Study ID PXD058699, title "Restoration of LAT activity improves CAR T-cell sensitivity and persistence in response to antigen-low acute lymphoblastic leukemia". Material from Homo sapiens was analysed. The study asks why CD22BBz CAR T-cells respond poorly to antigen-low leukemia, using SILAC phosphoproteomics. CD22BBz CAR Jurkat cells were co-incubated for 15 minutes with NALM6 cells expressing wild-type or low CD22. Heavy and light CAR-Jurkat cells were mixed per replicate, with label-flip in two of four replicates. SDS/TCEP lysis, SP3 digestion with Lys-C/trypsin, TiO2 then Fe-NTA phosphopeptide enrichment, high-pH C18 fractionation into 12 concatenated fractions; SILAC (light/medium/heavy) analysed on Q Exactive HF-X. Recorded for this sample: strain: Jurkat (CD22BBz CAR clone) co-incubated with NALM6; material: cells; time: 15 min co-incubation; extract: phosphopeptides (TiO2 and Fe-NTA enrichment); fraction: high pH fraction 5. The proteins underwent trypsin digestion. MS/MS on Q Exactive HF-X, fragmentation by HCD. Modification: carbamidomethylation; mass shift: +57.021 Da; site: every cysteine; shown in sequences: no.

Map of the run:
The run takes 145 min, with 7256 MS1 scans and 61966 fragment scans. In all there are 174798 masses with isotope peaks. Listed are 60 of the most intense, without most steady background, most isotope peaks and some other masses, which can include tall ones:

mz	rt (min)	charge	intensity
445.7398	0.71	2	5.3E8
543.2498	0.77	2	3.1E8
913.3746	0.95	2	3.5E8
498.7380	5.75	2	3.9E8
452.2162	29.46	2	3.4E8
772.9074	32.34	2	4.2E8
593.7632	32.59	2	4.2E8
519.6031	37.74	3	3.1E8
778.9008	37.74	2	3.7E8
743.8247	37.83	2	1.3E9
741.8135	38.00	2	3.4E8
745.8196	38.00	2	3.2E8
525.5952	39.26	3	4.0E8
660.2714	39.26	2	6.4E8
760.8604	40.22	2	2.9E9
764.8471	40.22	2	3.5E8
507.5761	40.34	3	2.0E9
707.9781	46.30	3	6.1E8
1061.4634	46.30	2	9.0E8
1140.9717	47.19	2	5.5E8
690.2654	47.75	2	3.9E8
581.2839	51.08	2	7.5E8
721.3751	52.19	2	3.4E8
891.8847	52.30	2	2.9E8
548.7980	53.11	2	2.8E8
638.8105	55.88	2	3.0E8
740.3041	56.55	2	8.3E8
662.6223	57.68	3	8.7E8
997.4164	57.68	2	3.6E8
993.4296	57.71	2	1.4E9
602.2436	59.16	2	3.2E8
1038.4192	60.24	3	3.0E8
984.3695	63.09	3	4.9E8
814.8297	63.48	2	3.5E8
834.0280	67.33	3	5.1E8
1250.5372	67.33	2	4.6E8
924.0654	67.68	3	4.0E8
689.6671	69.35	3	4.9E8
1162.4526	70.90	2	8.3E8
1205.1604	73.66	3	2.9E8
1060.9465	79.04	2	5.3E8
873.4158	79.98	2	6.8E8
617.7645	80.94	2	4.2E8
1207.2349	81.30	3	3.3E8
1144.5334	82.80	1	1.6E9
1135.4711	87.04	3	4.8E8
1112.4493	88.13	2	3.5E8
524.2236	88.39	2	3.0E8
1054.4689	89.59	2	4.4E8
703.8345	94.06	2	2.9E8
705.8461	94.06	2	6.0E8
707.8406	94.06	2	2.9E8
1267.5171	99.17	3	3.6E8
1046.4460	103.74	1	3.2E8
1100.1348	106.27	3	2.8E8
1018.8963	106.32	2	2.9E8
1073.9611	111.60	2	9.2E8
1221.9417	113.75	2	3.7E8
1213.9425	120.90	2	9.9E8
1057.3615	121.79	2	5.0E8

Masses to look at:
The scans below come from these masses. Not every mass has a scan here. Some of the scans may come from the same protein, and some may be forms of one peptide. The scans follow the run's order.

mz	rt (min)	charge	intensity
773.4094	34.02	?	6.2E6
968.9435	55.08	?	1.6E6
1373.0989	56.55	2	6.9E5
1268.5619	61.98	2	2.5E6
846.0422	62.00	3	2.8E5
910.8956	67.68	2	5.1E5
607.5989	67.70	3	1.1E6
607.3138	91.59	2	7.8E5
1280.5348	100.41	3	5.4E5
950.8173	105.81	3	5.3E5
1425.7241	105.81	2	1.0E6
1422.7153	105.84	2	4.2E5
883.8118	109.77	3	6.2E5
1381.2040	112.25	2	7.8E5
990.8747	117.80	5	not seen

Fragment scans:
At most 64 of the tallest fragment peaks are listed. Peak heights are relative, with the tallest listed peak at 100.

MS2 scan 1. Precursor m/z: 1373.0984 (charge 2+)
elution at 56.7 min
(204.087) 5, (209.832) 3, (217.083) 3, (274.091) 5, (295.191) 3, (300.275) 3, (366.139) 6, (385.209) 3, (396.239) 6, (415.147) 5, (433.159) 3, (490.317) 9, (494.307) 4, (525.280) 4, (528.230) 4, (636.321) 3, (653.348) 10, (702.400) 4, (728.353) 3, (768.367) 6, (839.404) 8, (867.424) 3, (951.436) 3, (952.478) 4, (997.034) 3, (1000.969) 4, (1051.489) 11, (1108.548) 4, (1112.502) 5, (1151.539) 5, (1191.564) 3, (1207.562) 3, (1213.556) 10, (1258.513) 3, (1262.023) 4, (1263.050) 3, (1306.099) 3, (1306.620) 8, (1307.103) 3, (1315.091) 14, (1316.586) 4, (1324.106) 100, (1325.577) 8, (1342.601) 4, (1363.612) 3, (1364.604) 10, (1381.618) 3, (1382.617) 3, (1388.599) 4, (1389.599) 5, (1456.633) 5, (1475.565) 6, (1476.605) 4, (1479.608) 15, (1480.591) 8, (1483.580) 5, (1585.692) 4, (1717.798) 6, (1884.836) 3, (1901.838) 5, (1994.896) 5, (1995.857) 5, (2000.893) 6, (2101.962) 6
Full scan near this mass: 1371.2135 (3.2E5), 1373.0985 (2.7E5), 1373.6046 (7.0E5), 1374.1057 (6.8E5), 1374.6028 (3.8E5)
Top candidate: SEESITVS[Phospho]DK[Label:2H(4)]ENETCLADQETGSK[Label:2H(4)]
ID confidence: 0.98
Labelled peaks:
b2	217.08
y3	295.19
y4	396.24
b4-18	415.15
b4	433.16
y5	525.28
b5-18	528.23
y6-17	636.32
y6	653.35
b7-18	728.35
y7	768.37
y8	839.40
y17-98(2+)	951.44
y9	952.48
y18-98(2+)	1000.97
y19-98(2+)	1051.49
y10	1112.50
y21-98(2+)	1151.54
b11-98	1191.56
y11	1213.56
parent-98(2+)	1324.11
y12-17	1325.58
y12	1342.60
parent-17(2+)	1364.60
y13	1456.63
y14	1585.69
y15	1717.80
y17-98	1901.84
b18-98	1994.90
y18-98	2000.89
y19-98	2101.96

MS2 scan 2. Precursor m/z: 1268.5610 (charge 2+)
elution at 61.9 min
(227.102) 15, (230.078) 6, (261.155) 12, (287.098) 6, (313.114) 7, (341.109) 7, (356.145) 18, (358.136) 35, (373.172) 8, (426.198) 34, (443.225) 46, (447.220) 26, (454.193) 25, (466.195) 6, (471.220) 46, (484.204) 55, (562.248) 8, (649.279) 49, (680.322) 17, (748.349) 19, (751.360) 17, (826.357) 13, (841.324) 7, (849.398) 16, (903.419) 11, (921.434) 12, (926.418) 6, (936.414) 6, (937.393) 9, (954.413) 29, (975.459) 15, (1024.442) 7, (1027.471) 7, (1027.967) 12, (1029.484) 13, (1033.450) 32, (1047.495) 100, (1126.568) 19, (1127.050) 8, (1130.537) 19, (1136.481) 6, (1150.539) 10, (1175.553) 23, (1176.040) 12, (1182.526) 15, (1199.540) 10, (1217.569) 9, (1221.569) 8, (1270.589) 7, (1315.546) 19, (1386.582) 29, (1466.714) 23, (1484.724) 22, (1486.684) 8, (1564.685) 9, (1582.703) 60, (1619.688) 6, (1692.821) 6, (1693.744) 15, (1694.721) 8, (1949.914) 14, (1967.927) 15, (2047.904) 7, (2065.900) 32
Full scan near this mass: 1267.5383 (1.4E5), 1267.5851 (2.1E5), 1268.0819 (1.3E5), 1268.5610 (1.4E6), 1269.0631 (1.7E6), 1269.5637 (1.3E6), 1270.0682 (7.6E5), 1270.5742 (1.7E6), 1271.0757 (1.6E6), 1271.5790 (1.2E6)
Top candidate: AGDNIPEEQPVAST[Phospho]PTTVSDGENK
ID confidence: 0.95
Labelled peaks:
internal PE	227.10
internal DN	230.08
y2	261.16
internal GDN	287.10
b4-17	341.11
internal PEE	356.15
b4	358.14
y3-17	373.17
a5	443.23
y4	447.22
b5-17	454.19
b5	471.22
internal PEEQ	484.20
y5	562.25
y6	649.28
internal PEEQPV	680.32
y7	748.35
b8	826.36
y8	849.40
a9	926.42
b9-18	936.41
b9-17	937.39
b9	954.41
y19-18(2+)	1024.44
y10-18	1029.48
y19(2+)	1033.45
y10	1047.50
y11-98	1130.54
b11	1150.54
y12-98	1217.57
b12	1221.57
y12	1315.55
y13	1386.58
y15-98	1484.72
y15-18	1564.69
y15	1582.70
y16-17	1693.74
y19-98	1967.93
y19-18	2047.90
y19	2065.90

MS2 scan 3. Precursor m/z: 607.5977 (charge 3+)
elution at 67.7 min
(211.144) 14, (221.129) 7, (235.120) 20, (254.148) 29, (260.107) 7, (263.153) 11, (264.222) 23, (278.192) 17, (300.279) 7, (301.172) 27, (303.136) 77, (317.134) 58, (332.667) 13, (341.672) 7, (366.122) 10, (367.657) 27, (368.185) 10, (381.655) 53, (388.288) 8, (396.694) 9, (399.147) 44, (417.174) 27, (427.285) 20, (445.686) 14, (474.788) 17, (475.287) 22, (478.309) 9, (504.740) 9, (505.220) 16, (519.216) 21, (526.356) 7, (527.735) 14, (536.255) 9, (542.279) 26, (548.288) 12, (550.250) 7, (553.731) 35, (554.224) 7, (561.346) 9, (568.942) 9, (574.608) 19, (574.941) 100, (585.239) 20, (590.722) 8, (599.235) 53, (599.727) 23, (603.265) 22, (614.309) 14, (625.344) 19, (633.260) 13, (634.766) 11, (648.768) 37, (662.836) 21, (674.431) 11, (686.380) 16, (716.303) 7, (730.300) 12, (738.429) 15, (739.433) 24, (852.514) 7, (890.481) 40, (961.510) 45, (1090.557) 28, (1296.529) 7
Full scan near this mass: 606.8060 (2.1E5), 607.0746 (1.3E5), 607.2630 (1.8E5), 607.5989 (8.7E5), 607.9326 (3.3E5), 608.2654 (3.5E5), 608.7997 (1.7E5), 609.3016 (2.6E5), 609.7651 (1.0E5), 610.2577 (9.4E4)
Top candidate: S[Phospho]R[Label:13C(6)]S[Phospho]PHEAGFCVYLK[Label:2H(4)]
ID confidence: 0.99
Labelled peaks:
internal PH	235.12
internal CV	260.11
y2	264.22
b5-98(2+)	317.13
b5(2+)	366.12
b6-98(2+)	381.66
b3-98	399.15
b7-98(2+)	417.17
y3	427.29
b8-98(2+)	445.69
b9-98(2+)	519.22
y4	526.36
internal CVYL	536.26
parent-98(3+)	574.94
b10-98(2+)	599.24
y10(2+)	614.31
b5-98	633.26
b11-98(2+)	648.77
y11(2+)	662.84
y5	686.38
b12-98(2+)	730.30
y7	890.48
y8	961.51
y9	1090.56
b11-98	1296.53

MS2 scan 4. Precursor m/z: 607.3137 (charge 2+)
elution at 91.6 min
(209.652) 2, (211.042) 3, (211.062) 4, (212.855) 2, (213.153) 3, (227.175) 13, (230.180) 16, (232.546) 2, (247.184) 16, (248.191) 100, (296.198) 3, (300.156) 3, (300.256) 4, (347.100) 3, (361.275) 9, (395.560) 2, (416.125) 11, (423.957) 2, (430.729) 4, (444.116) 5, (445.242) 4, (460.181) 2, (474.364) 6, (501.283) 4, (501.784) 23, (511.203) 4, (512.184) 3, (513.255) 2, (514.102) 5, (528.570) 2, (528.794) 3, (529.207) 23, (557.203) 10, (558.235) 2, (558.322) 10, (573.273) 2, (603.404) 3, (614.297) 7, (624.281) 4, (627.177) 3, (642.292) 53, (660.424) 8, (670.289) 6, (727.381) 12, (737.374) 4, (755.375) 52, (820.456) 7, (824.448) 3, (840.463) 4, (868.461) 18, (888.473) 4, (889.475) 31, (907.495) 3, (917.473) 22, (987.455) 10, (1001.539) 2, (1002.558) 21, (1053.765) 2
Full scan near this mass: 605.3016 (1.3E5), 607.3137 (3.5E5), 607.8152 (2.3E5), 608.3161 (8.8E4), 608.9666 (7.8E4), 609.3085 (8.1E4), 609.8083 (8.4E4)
Top candidate: ILS[Phospho]CGELIPK[Label:2H(4)]
ID confidence: 0.99
Labelled peaks:
b2	227.18
y2-18	230.18
y2	248.19
b3-98	296.20
internal GEL	300.16
internal CGE	347.10
y3	361.28
y8-98(2+)	445.24
y4	474.36
y9-98(2+)	501.78
b5-98	513.26
internal S[Phospho]CGE	514.10
parent-98(2+)	558.32
y5	603.40
b6-98	642.29
y6	660.42
b7-98	755.38
y7	820.46
b8-98	868.46
y8-98	889.48
y8	987.46
y9-98	1002.56

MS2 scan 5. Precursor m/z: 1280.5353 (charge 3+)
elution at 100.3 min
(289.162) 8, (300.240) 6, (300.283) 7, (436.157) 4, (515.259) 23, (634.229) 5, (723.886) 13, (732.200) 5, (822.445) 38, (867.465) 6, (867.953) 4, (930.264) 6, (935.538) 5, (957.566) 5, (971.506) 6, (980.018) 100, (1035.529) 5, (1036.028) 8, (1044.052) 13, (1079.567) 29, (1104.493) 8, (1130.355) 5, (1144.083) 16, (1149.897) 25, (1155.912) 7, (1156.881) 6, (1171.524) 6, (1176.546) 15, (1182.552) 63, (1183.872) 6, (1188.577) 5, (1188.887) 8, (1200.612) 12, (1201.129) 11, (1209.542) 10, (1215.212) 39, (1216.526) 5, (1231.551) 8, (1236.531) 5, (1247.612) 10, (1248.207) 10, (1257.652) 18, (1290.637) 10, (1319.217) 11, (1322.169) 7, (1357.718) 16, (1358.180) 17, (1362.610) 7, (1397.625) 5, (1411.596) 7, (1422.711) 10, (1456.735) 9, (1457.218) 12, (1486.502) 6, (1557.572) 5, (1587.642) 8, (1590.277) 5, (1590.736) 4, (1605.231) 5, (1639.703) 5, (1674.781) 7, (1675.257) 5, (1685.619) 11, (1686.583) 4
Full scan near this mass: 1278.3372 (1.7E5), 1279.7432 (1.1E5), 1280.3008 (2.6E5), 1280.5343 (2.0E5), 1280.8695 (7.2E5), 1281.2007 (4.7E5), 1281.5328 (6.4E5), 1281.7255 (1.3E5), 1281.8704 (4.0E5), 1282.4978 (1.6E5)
Top candidate: KS[Phospho]AS[Phospho]S[Phospho]ES[Phospho]EAENLEAQPQSTVRPEEIPPIPENR
ID confidence: 0.50
Labelled peaks:
y2	289.16
b4-98	436.16
y4	515.26
y12(2+)	723.89
b6-98	732.20
y7	822.45
y15(2+)	867.47
y8	935.54
y17-17(2+)	971.51
y17(2+)	980.02
y18-17(2+)	1035.53
y18-17(2+)+i	1036.03
y18(2+)	1044.05
y19(2+)	1079.57
y20(2+)	1144.08
b20-17(2+)	1188.89
y21(2+)	1200.61
y22(2+)	1257.65
y23(2+)	1322.17
y26-98(2+)	1456.74

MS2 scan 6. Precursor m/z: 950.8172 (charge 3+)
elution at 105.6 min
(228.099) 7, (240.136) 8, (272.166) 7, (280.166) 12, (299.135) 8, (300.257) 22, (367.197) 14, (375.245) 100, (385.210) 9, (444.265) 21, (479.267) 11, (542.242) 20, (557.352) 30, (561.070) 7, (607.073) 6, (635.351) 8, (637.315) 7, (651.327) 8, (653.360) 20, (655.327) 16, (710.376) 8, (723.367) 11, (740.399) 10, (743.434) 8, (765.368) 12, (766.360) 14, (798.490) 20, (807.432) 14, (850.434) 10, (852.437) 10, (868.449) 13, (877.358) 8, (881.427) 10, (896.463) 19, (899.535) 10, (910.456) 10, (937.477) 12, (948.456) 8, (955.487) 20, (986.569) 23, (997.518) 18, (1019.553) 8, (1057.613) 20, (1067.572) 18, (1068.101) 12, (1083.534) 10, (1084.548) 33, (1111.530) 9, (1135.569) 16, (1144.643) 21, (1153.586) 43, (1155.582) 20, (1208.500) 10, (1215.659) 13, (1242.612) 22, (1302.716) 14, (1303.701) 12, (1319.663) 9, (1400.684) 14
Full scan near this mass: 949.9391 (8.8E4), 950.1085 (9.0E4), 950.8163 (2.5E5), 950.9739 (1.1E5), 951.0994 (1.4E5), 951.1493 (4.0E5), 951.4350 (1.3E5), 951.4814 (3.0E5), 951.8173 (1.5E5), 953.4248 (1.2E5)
Top candidate: ASVGPLQSGASPTPSISASASTLQLS[Phospho]PPR[Label:13C(6)]
ID confidence: 0.99
Labelled peaks:
b3-18	240.14
y3	375.25
internal PSIS	385.21
y4-98	444.27
y4	542.24
y5-98	557.35
b7-18	635.35
y5-18	637.32
b7	653.36
y5	655.33
b8-17	723.37
b8	740.40
y6-18	765.37
y6-17	766.36
y7-98	798.49
b10-18	850.43
b10	868.45
y7	896.46
y8-98	899.54
b11-18	937.48
b11	955.49
y9-98	986.57
y8	997.52
y10-98	1057.61
y9	1084.55
b13-18	1135.57
y11-98	1144.64
b13	1153.59
y10	1155.58
y12-98	1215.66
y11	1242.61
y13-98	1302.72
b15-18	1319.66
y13	1400.68

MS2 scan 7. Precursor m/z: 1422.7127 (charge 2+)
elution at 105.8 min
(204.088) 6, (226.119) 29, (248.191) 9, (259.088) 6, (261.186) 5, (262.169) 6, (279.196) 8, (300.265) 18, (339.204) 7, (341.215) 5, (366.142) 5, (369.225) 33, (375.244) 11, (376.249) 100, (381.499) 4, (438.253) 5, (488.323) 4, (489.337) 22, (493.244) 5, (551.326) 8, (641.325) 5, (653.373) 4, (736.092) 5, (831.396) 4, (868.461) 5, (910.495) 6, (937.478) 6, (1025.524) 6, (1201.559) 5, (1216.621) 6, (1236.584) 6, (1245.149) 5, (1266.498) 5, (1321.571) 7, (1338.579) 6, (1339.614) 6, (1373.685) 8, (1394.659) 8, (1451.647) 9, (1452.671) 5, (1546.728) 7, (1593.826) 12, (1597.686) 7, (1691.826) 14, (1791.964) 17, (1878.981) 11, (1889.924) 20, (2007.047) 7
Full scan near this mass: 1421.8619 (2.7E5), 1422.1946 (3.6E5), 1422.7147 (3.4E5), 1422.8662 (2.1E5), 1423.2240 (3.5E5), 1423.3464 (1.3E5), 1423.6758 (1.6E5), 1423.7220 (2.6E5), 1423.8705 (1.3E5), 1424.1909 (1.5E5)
Against scan 6, this peptide measures about 6.02 Da lighter. Recurring here: that scan's b7 and b10. Shifted by that mass: that scan's y3 to 369.23, y11 to 1236.58, y13 to 1394.66.
Top candidate: ASVGPLQSGASPTPSISASASTLQLS[Phospho]PPR
ID confidence: 0.90
Labelled peaks:
y3	369.23
y4-98	438.25
y5-98	551.33
b7	653.37
b10	868.46
b11-18	937.48
y25-98(2+)	1216.62
y11	1236.58
y26-98(2+)	1245.15
y13	1394.66
y16-98	1593.83
y16	1691.83
y18-98	1791.96
y19-98	1878.98
y18	1889.92
y21-98	2007.05

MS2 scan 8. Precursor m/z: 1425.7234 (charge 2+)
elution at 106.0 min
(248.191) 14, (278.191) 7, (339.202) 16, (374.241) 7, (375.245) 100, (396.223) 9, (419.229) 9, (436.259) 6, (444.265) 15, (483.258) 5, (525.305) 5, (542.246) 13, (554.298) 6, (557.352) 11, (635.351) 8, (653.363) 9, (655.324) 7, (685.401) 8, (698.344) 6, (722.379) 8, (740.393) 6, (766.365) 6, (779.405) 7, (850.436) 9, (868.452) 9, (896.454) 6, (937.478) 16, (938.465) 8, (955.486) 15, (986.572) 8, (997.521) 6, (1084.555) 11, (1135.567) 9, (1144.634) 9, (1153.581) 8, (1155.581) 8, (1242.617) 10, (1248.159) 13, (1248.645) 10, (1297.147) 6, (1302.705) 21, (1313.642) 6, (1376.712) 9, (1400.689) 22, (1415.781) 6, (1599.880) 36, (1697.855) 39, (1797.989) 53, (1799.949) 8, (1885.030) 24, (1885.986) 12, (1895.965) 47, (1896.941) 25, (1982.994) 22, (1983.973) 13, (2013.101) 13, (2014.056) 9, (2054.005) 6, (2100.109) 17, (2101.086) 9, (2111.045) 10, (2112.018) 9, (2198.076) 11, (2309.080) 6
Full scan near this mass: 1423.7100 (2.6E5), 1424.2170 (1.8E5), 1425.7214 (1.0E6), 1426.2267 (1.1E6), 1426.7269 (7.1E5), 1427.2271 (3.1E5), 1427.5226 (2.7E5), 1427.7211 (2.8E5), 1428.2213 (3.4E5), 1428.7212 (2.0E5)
Same neutral mass as scan 6, in a different charge state and at about the same time. Shared peaks include that scan's y4, y5, y7, y8, y9, y10, y11 and y13.
Top candidate: ASVGPLQSGASPTPSISASASTLQLS[Phospho]PPR[Label:13C(6)]
ID confidence: 0.99
Labelled peaks:
y2	278.19
internal PLQ	339.20
y3	375.25
internal GPLQ	396.22
y4-98	444.27
internal PLQSG	483.26
b6	525.31
y4	542.25
y5-98	557.35
b7-18	635.35
b7	653.36
y5	655.32
y6-98	685.40
b8-18	722.38
b8	740.39
y6-17	766.37
b9-18	779.41
b10-18	850.44
b10	868.45
y7	896.45
b11-18	937.48
b11-17	938.47
b11	955.49
y9-98	986.57
y8	997.52
y9	1084.56
b13-18	1135.57
y11-98	1144.63
b13	1153.58
y10	1155.58
y11	1242.62
y26-98(2+)	1248.16
y26(2+)	1297.15
y13-98	1302.71
y12	1313.64
parent-98(2+)	1376.71
y13	1400.69
y14-98	1415.78
y16-98	1599.88
y16	1697.86
y18-98	1797.99
y19-98	1885.03
y18	1895.97
y19	1982.99
y21-98	2013.10
y20	2054.01
y22-98	2100.11
y21	2111.05
y22	2198.08
y23-17	2309.08

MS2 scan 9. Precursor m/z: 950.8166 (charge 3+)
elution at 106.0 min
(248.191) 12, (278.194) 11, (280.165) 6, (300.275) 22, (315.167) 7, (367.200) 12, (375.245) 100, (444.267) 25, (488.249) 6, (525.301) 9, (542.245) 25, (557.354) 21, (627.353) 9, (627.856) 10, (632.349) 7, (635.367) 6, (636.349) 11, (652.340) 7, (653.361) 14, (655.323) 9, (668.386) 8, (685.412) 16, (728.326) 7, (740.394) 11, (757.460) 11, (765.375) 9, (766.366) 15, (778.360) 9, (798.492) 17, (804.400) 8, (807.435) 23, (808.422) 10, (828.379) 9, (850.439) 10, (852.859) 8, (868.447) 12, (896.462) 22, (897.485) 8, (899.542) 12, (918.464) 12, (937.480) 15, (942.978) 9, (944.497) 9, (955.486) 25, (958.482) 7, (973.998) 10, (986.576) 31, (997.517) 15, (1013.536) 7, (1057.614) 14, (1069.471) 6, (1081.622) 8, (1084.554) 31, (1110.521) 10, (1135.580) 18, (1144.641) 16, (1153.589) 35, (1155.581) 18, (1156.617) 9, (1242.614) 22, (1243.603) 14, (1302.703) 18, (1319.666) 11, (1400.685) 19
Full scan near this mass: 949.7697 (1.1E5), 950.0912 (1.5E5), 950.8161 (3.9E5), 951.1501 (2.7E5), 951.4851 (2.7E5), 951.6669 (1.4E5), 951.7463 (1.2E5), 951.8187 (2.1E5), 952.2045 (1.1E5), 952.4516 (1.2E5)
The same precursor as scan 6 and at about the same time. The peaks in common include that scan's y4, y5, y7, y8, y9, y10, y11 and y13.
Top candidate: ASVGPLQSGASPTPSISASASTLQLS[Phospho]PPR[Label:13C(6)]
ID confidence: 0.99
Labelled peaks:
y2	278.19
b4	315.17
y3	375.25
y4-98	444.27
b6	525.30
y4	542.25
y5-98	557.35
b7	653.36
y5	655.32
y6-98	685.41
b8	740.39
y6-18	765.38
y6-17	766.37
y7-98	798.49
b10-18	850.44
b10	868.45
y7	896.46
y8-98	899.54
b11-18	937.48
b11	955.49
y9-98	986.58
y8	997.52
y10-98	1057.61
y9	1084.55
b13-18	1135.58
y11-98	1144.64
b13	1153.59
y10	1155.58
y11	1242.61
y13-98	1302.70
b15-18	1319.67
y13	1400.69

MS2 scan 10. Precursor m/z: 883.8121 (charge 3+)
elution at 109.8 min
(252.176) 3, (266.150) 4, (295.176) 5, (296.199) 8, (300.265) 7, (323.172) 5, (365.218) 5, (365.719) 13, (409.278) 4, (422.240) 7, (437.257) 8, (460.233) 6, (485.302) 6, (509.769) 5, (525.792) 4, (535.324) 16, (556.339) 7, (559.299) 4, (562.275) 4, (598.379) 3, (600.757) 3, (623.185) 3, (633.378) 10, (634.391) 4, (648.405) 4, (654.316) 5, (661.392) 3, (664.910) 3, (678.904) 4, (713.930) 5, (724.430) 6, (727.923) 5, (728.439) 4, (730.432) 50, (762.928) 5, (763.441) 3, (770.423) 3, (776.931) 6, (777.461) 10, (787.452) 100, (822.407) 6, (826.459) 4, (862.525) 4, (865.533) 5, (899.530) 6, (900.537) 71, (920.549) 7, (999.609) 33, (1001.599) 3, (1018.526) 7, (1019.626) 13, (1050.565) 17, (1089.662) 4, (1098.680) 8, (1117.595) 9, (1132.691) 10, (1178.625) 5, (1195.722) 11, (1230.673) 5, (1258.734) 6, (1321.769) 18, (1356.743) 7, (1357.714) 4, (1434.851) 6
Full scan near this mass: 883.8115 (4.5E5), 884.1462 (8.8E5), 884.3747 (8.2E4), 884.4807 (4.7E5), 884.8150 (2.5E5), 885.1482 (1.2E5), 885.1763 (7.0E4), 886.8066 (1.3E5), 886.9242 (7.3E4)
Top candidate: AT[Phospho]PTK[Label:2H(4)]APAPVVLGS[Phospho]PVVLGPPVGQAR[Label:13C(6)]
ID confidence: 0.75
Runners-up: ATPT[Phospho]K[Label:2H(4)]APAPVVLGS[Phospho]PVVLGPPVGQAR[Label:13C(6)] [0.20]
Positional isomers that this scan does not fully resolve.
Labelled peaks, taking the likeliest candidate:
y2	252.18
internal PAP	266.15
internal PVV	296.20
internal PAPV	365.22
y7(2+)	365.72
internal PVVL	409.28
y4	437.26
b9(2+)	460.23
b5-98	485.30
b10(2+)	509.77
b6-98	556.34
b11(2+)	559.30
y6	633.38
b6	654.32
y14-98(2+)	661.39
b8-98	724.43
y7	730.43
y8-17	770.42
b16-98(2+)	776.93
y8	787.45
b8	822.41
b17-98(2+)	826.46
y18-98(2+)	865.53
y9	900.54
b10-98	920.55
y10	999.61
b10	1018.53
b11-98	1019.63
y11	1098.68
b11	1117.60
y12	1195.72
b12	1230.67
y14-98	1321.77
y15-98	1434.85

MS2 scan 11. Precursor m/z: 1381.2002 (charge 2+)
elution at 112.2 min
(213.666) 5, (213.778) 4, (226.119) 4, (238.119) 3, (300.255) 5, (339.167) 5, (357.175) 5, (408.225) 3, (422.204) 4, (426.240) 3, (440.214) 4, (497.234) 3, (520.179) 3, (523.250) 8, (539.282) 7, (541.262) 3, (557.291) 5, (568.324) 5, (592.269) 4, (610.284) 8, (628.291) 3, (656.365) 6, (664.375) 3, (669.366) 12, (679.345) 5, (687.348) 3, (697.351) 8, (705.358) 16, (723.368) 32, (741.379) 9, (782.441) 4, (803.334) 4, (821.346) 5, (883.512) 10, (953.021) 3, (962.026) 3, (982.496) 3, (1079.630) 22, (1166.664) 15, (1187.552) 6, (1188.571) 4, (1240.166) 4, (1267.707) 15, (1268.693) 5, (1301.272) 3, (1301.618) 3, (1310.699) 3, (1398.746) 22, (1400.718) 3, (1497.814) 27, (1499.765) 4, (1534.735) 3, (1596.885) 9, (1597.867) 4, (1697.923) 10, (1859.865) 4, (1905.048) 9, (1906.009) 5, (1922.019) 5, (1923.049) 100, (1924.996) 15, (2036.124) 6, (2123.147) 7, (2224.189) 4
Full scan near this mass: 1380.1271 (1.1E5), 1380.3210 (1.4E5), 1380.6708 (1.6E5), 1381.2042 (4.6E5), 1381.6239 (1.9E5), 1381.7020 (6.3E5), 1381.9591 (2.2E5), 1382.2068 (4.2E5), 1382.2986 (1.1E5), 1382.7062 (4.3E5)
Top candidate: TT[Phospho]PSATSLPQTVVMTSPVTLTSQTTK[Label:2H(4)]
ID confidence: 0.70
Runners-up: T[Phospho]TPSATSLPQTVVMTSPVTLTSQTTK[Label:2H(4)] [0.25]
Positional isomers that this scan does not fully resolve.
Labelled peaks, taking the likeliest candidate:
internal PQ	226.12
internal PSAT	357.18
b5-98	440.21
b5-18	520.18
b6-98	541.26
internal PSATSL	557.29
y5	568.32
b7-98	628.29
y6	669.37
b8-98	741.38
y7	782.44
b8-18	821.35
y8	883.51
y18-18(2+)	953.02
y18(2+)	962.03
y10	1079.63
y11	1166.66
y24(2+)	1240.17
y12	1267.71
y13	1398.75
y14	1497.81
y15	1596.89
y16	1697.92
y18-18	1905.05
y18-17	1906.01
y18	1923.05
y19	2036.12
y20	2123.15
y21	2224.19

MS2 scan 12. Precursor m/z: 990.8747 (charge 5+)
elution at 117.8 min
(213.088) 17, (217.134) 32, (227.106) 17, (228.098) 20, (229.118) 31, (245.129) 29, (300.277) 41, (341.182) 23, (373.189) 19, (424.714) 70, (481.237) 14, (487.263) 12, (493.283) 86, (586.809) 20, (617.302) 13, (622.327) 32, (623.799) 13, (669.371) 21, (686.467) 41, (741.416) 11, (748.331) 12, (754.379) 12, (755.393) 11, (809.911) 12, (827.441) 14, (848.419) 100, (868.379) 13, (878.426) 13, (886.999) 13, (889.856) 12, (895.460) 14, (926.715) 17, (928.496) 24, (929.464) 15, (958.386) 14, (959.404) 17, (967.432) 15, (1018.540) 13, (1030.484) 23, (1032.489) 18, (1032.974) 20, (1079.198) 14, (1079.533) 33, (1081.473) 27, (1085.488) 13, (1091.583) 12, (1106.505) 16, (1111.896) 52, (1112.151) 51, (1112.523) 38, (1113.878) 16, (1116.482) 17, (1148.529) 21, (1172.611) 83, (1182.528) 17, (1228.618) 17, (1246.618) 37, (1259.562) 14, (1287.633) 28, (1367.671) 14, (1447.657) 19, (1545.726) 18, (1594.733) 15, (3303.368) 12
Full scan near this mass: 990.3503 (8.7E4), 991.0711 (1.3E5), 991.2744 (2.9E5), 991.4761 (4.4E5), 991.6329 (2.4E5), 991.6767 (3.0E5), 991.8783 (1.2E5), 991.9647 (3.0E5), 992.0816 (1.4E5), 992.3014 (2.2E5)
Top candidate: no peptide assigned

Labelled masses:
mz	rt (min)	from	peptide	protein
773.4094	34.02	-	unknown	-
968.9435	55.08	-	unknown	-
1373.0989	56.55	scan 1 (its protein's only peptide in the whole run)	SEESITVS[Phospho]DK[Label:2H(4)]ENETCLADQETGSK[Label:2H(4)]	ZNF280D (rests on one peptide)
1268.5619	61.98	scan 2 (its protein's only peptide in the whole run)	AGDNIPEEQPVAST[Phospho]PTTVSDGENK	TMX2 (rests on one peptide)
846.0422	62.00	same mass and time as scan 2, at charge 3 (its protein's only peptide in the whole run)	AGDNIPEEQPVAST[Phospho]PTTVSDGENK	TMX2 (rests on one peptide)
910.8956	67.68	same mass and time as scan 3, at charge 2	S[Phospho]R[Label:13C(6)]S[Phospho]PHEAGFCVYLK[Label:2H(4)]	RBM12
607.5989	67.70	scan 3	S[Phospho]R[Label:13C(6)]S[Phospho]PHEAGFCVYLK[Label:2H(4)]	RBM12
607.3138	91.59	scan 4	ILS[Phospho]CGELIPK[Label:2H(4)]	PPIG
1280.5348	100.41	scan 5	KS[Phospho]AS[Phospho]S[Phospho]ES[Phospho]EAENLEAQPQSTVRPEEIPPIPENR (only a guess)	PPIG, if the peptide is right
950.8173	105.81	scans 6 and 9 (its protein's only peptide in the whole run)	ASVGPLQSGASPTPSISASASTLQLS[Phospho]PPR[Label:13C(6)]	ZNF280D (rests on one peptide)
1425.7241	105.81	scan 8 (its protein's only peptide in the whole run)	ASVGPLQSGASPTPSISASASTLQLS[Phospho]PPR[Label:13C(6)]	ZNF280D (rests on one peptide)
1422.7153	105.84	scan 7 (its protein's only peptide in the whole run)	ASVGPLQSGASPTPSISASASTLQLS[Phospho]PPR	ZNF280D (rests on one peptide)
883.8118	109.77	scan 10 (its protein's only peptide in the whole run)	AT[Phospho]PTK[Label:2H(4)]APAPVVLGS[Phospho]PVVLGPPVGQAR[Label:13C(6)] (site uncertain)	ZNF574 (rests on one peptide)
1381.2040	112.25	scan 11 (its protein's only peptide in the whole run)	TT[Phospho]PSATSLPQTVVMTSPVTLTSQTTK[Label:2H(4)] (site uncertain)	ATF1 (rests on one peptide)
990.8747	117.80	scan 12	unknown	-

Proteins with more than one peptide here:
- Scans 1, 6, 7, 8 and 9: 2 peptides of Zinc finger protein 280D (ZNF280D, Q6N043). These scans cover residues 520-548 and 799-822 of its 979 residues.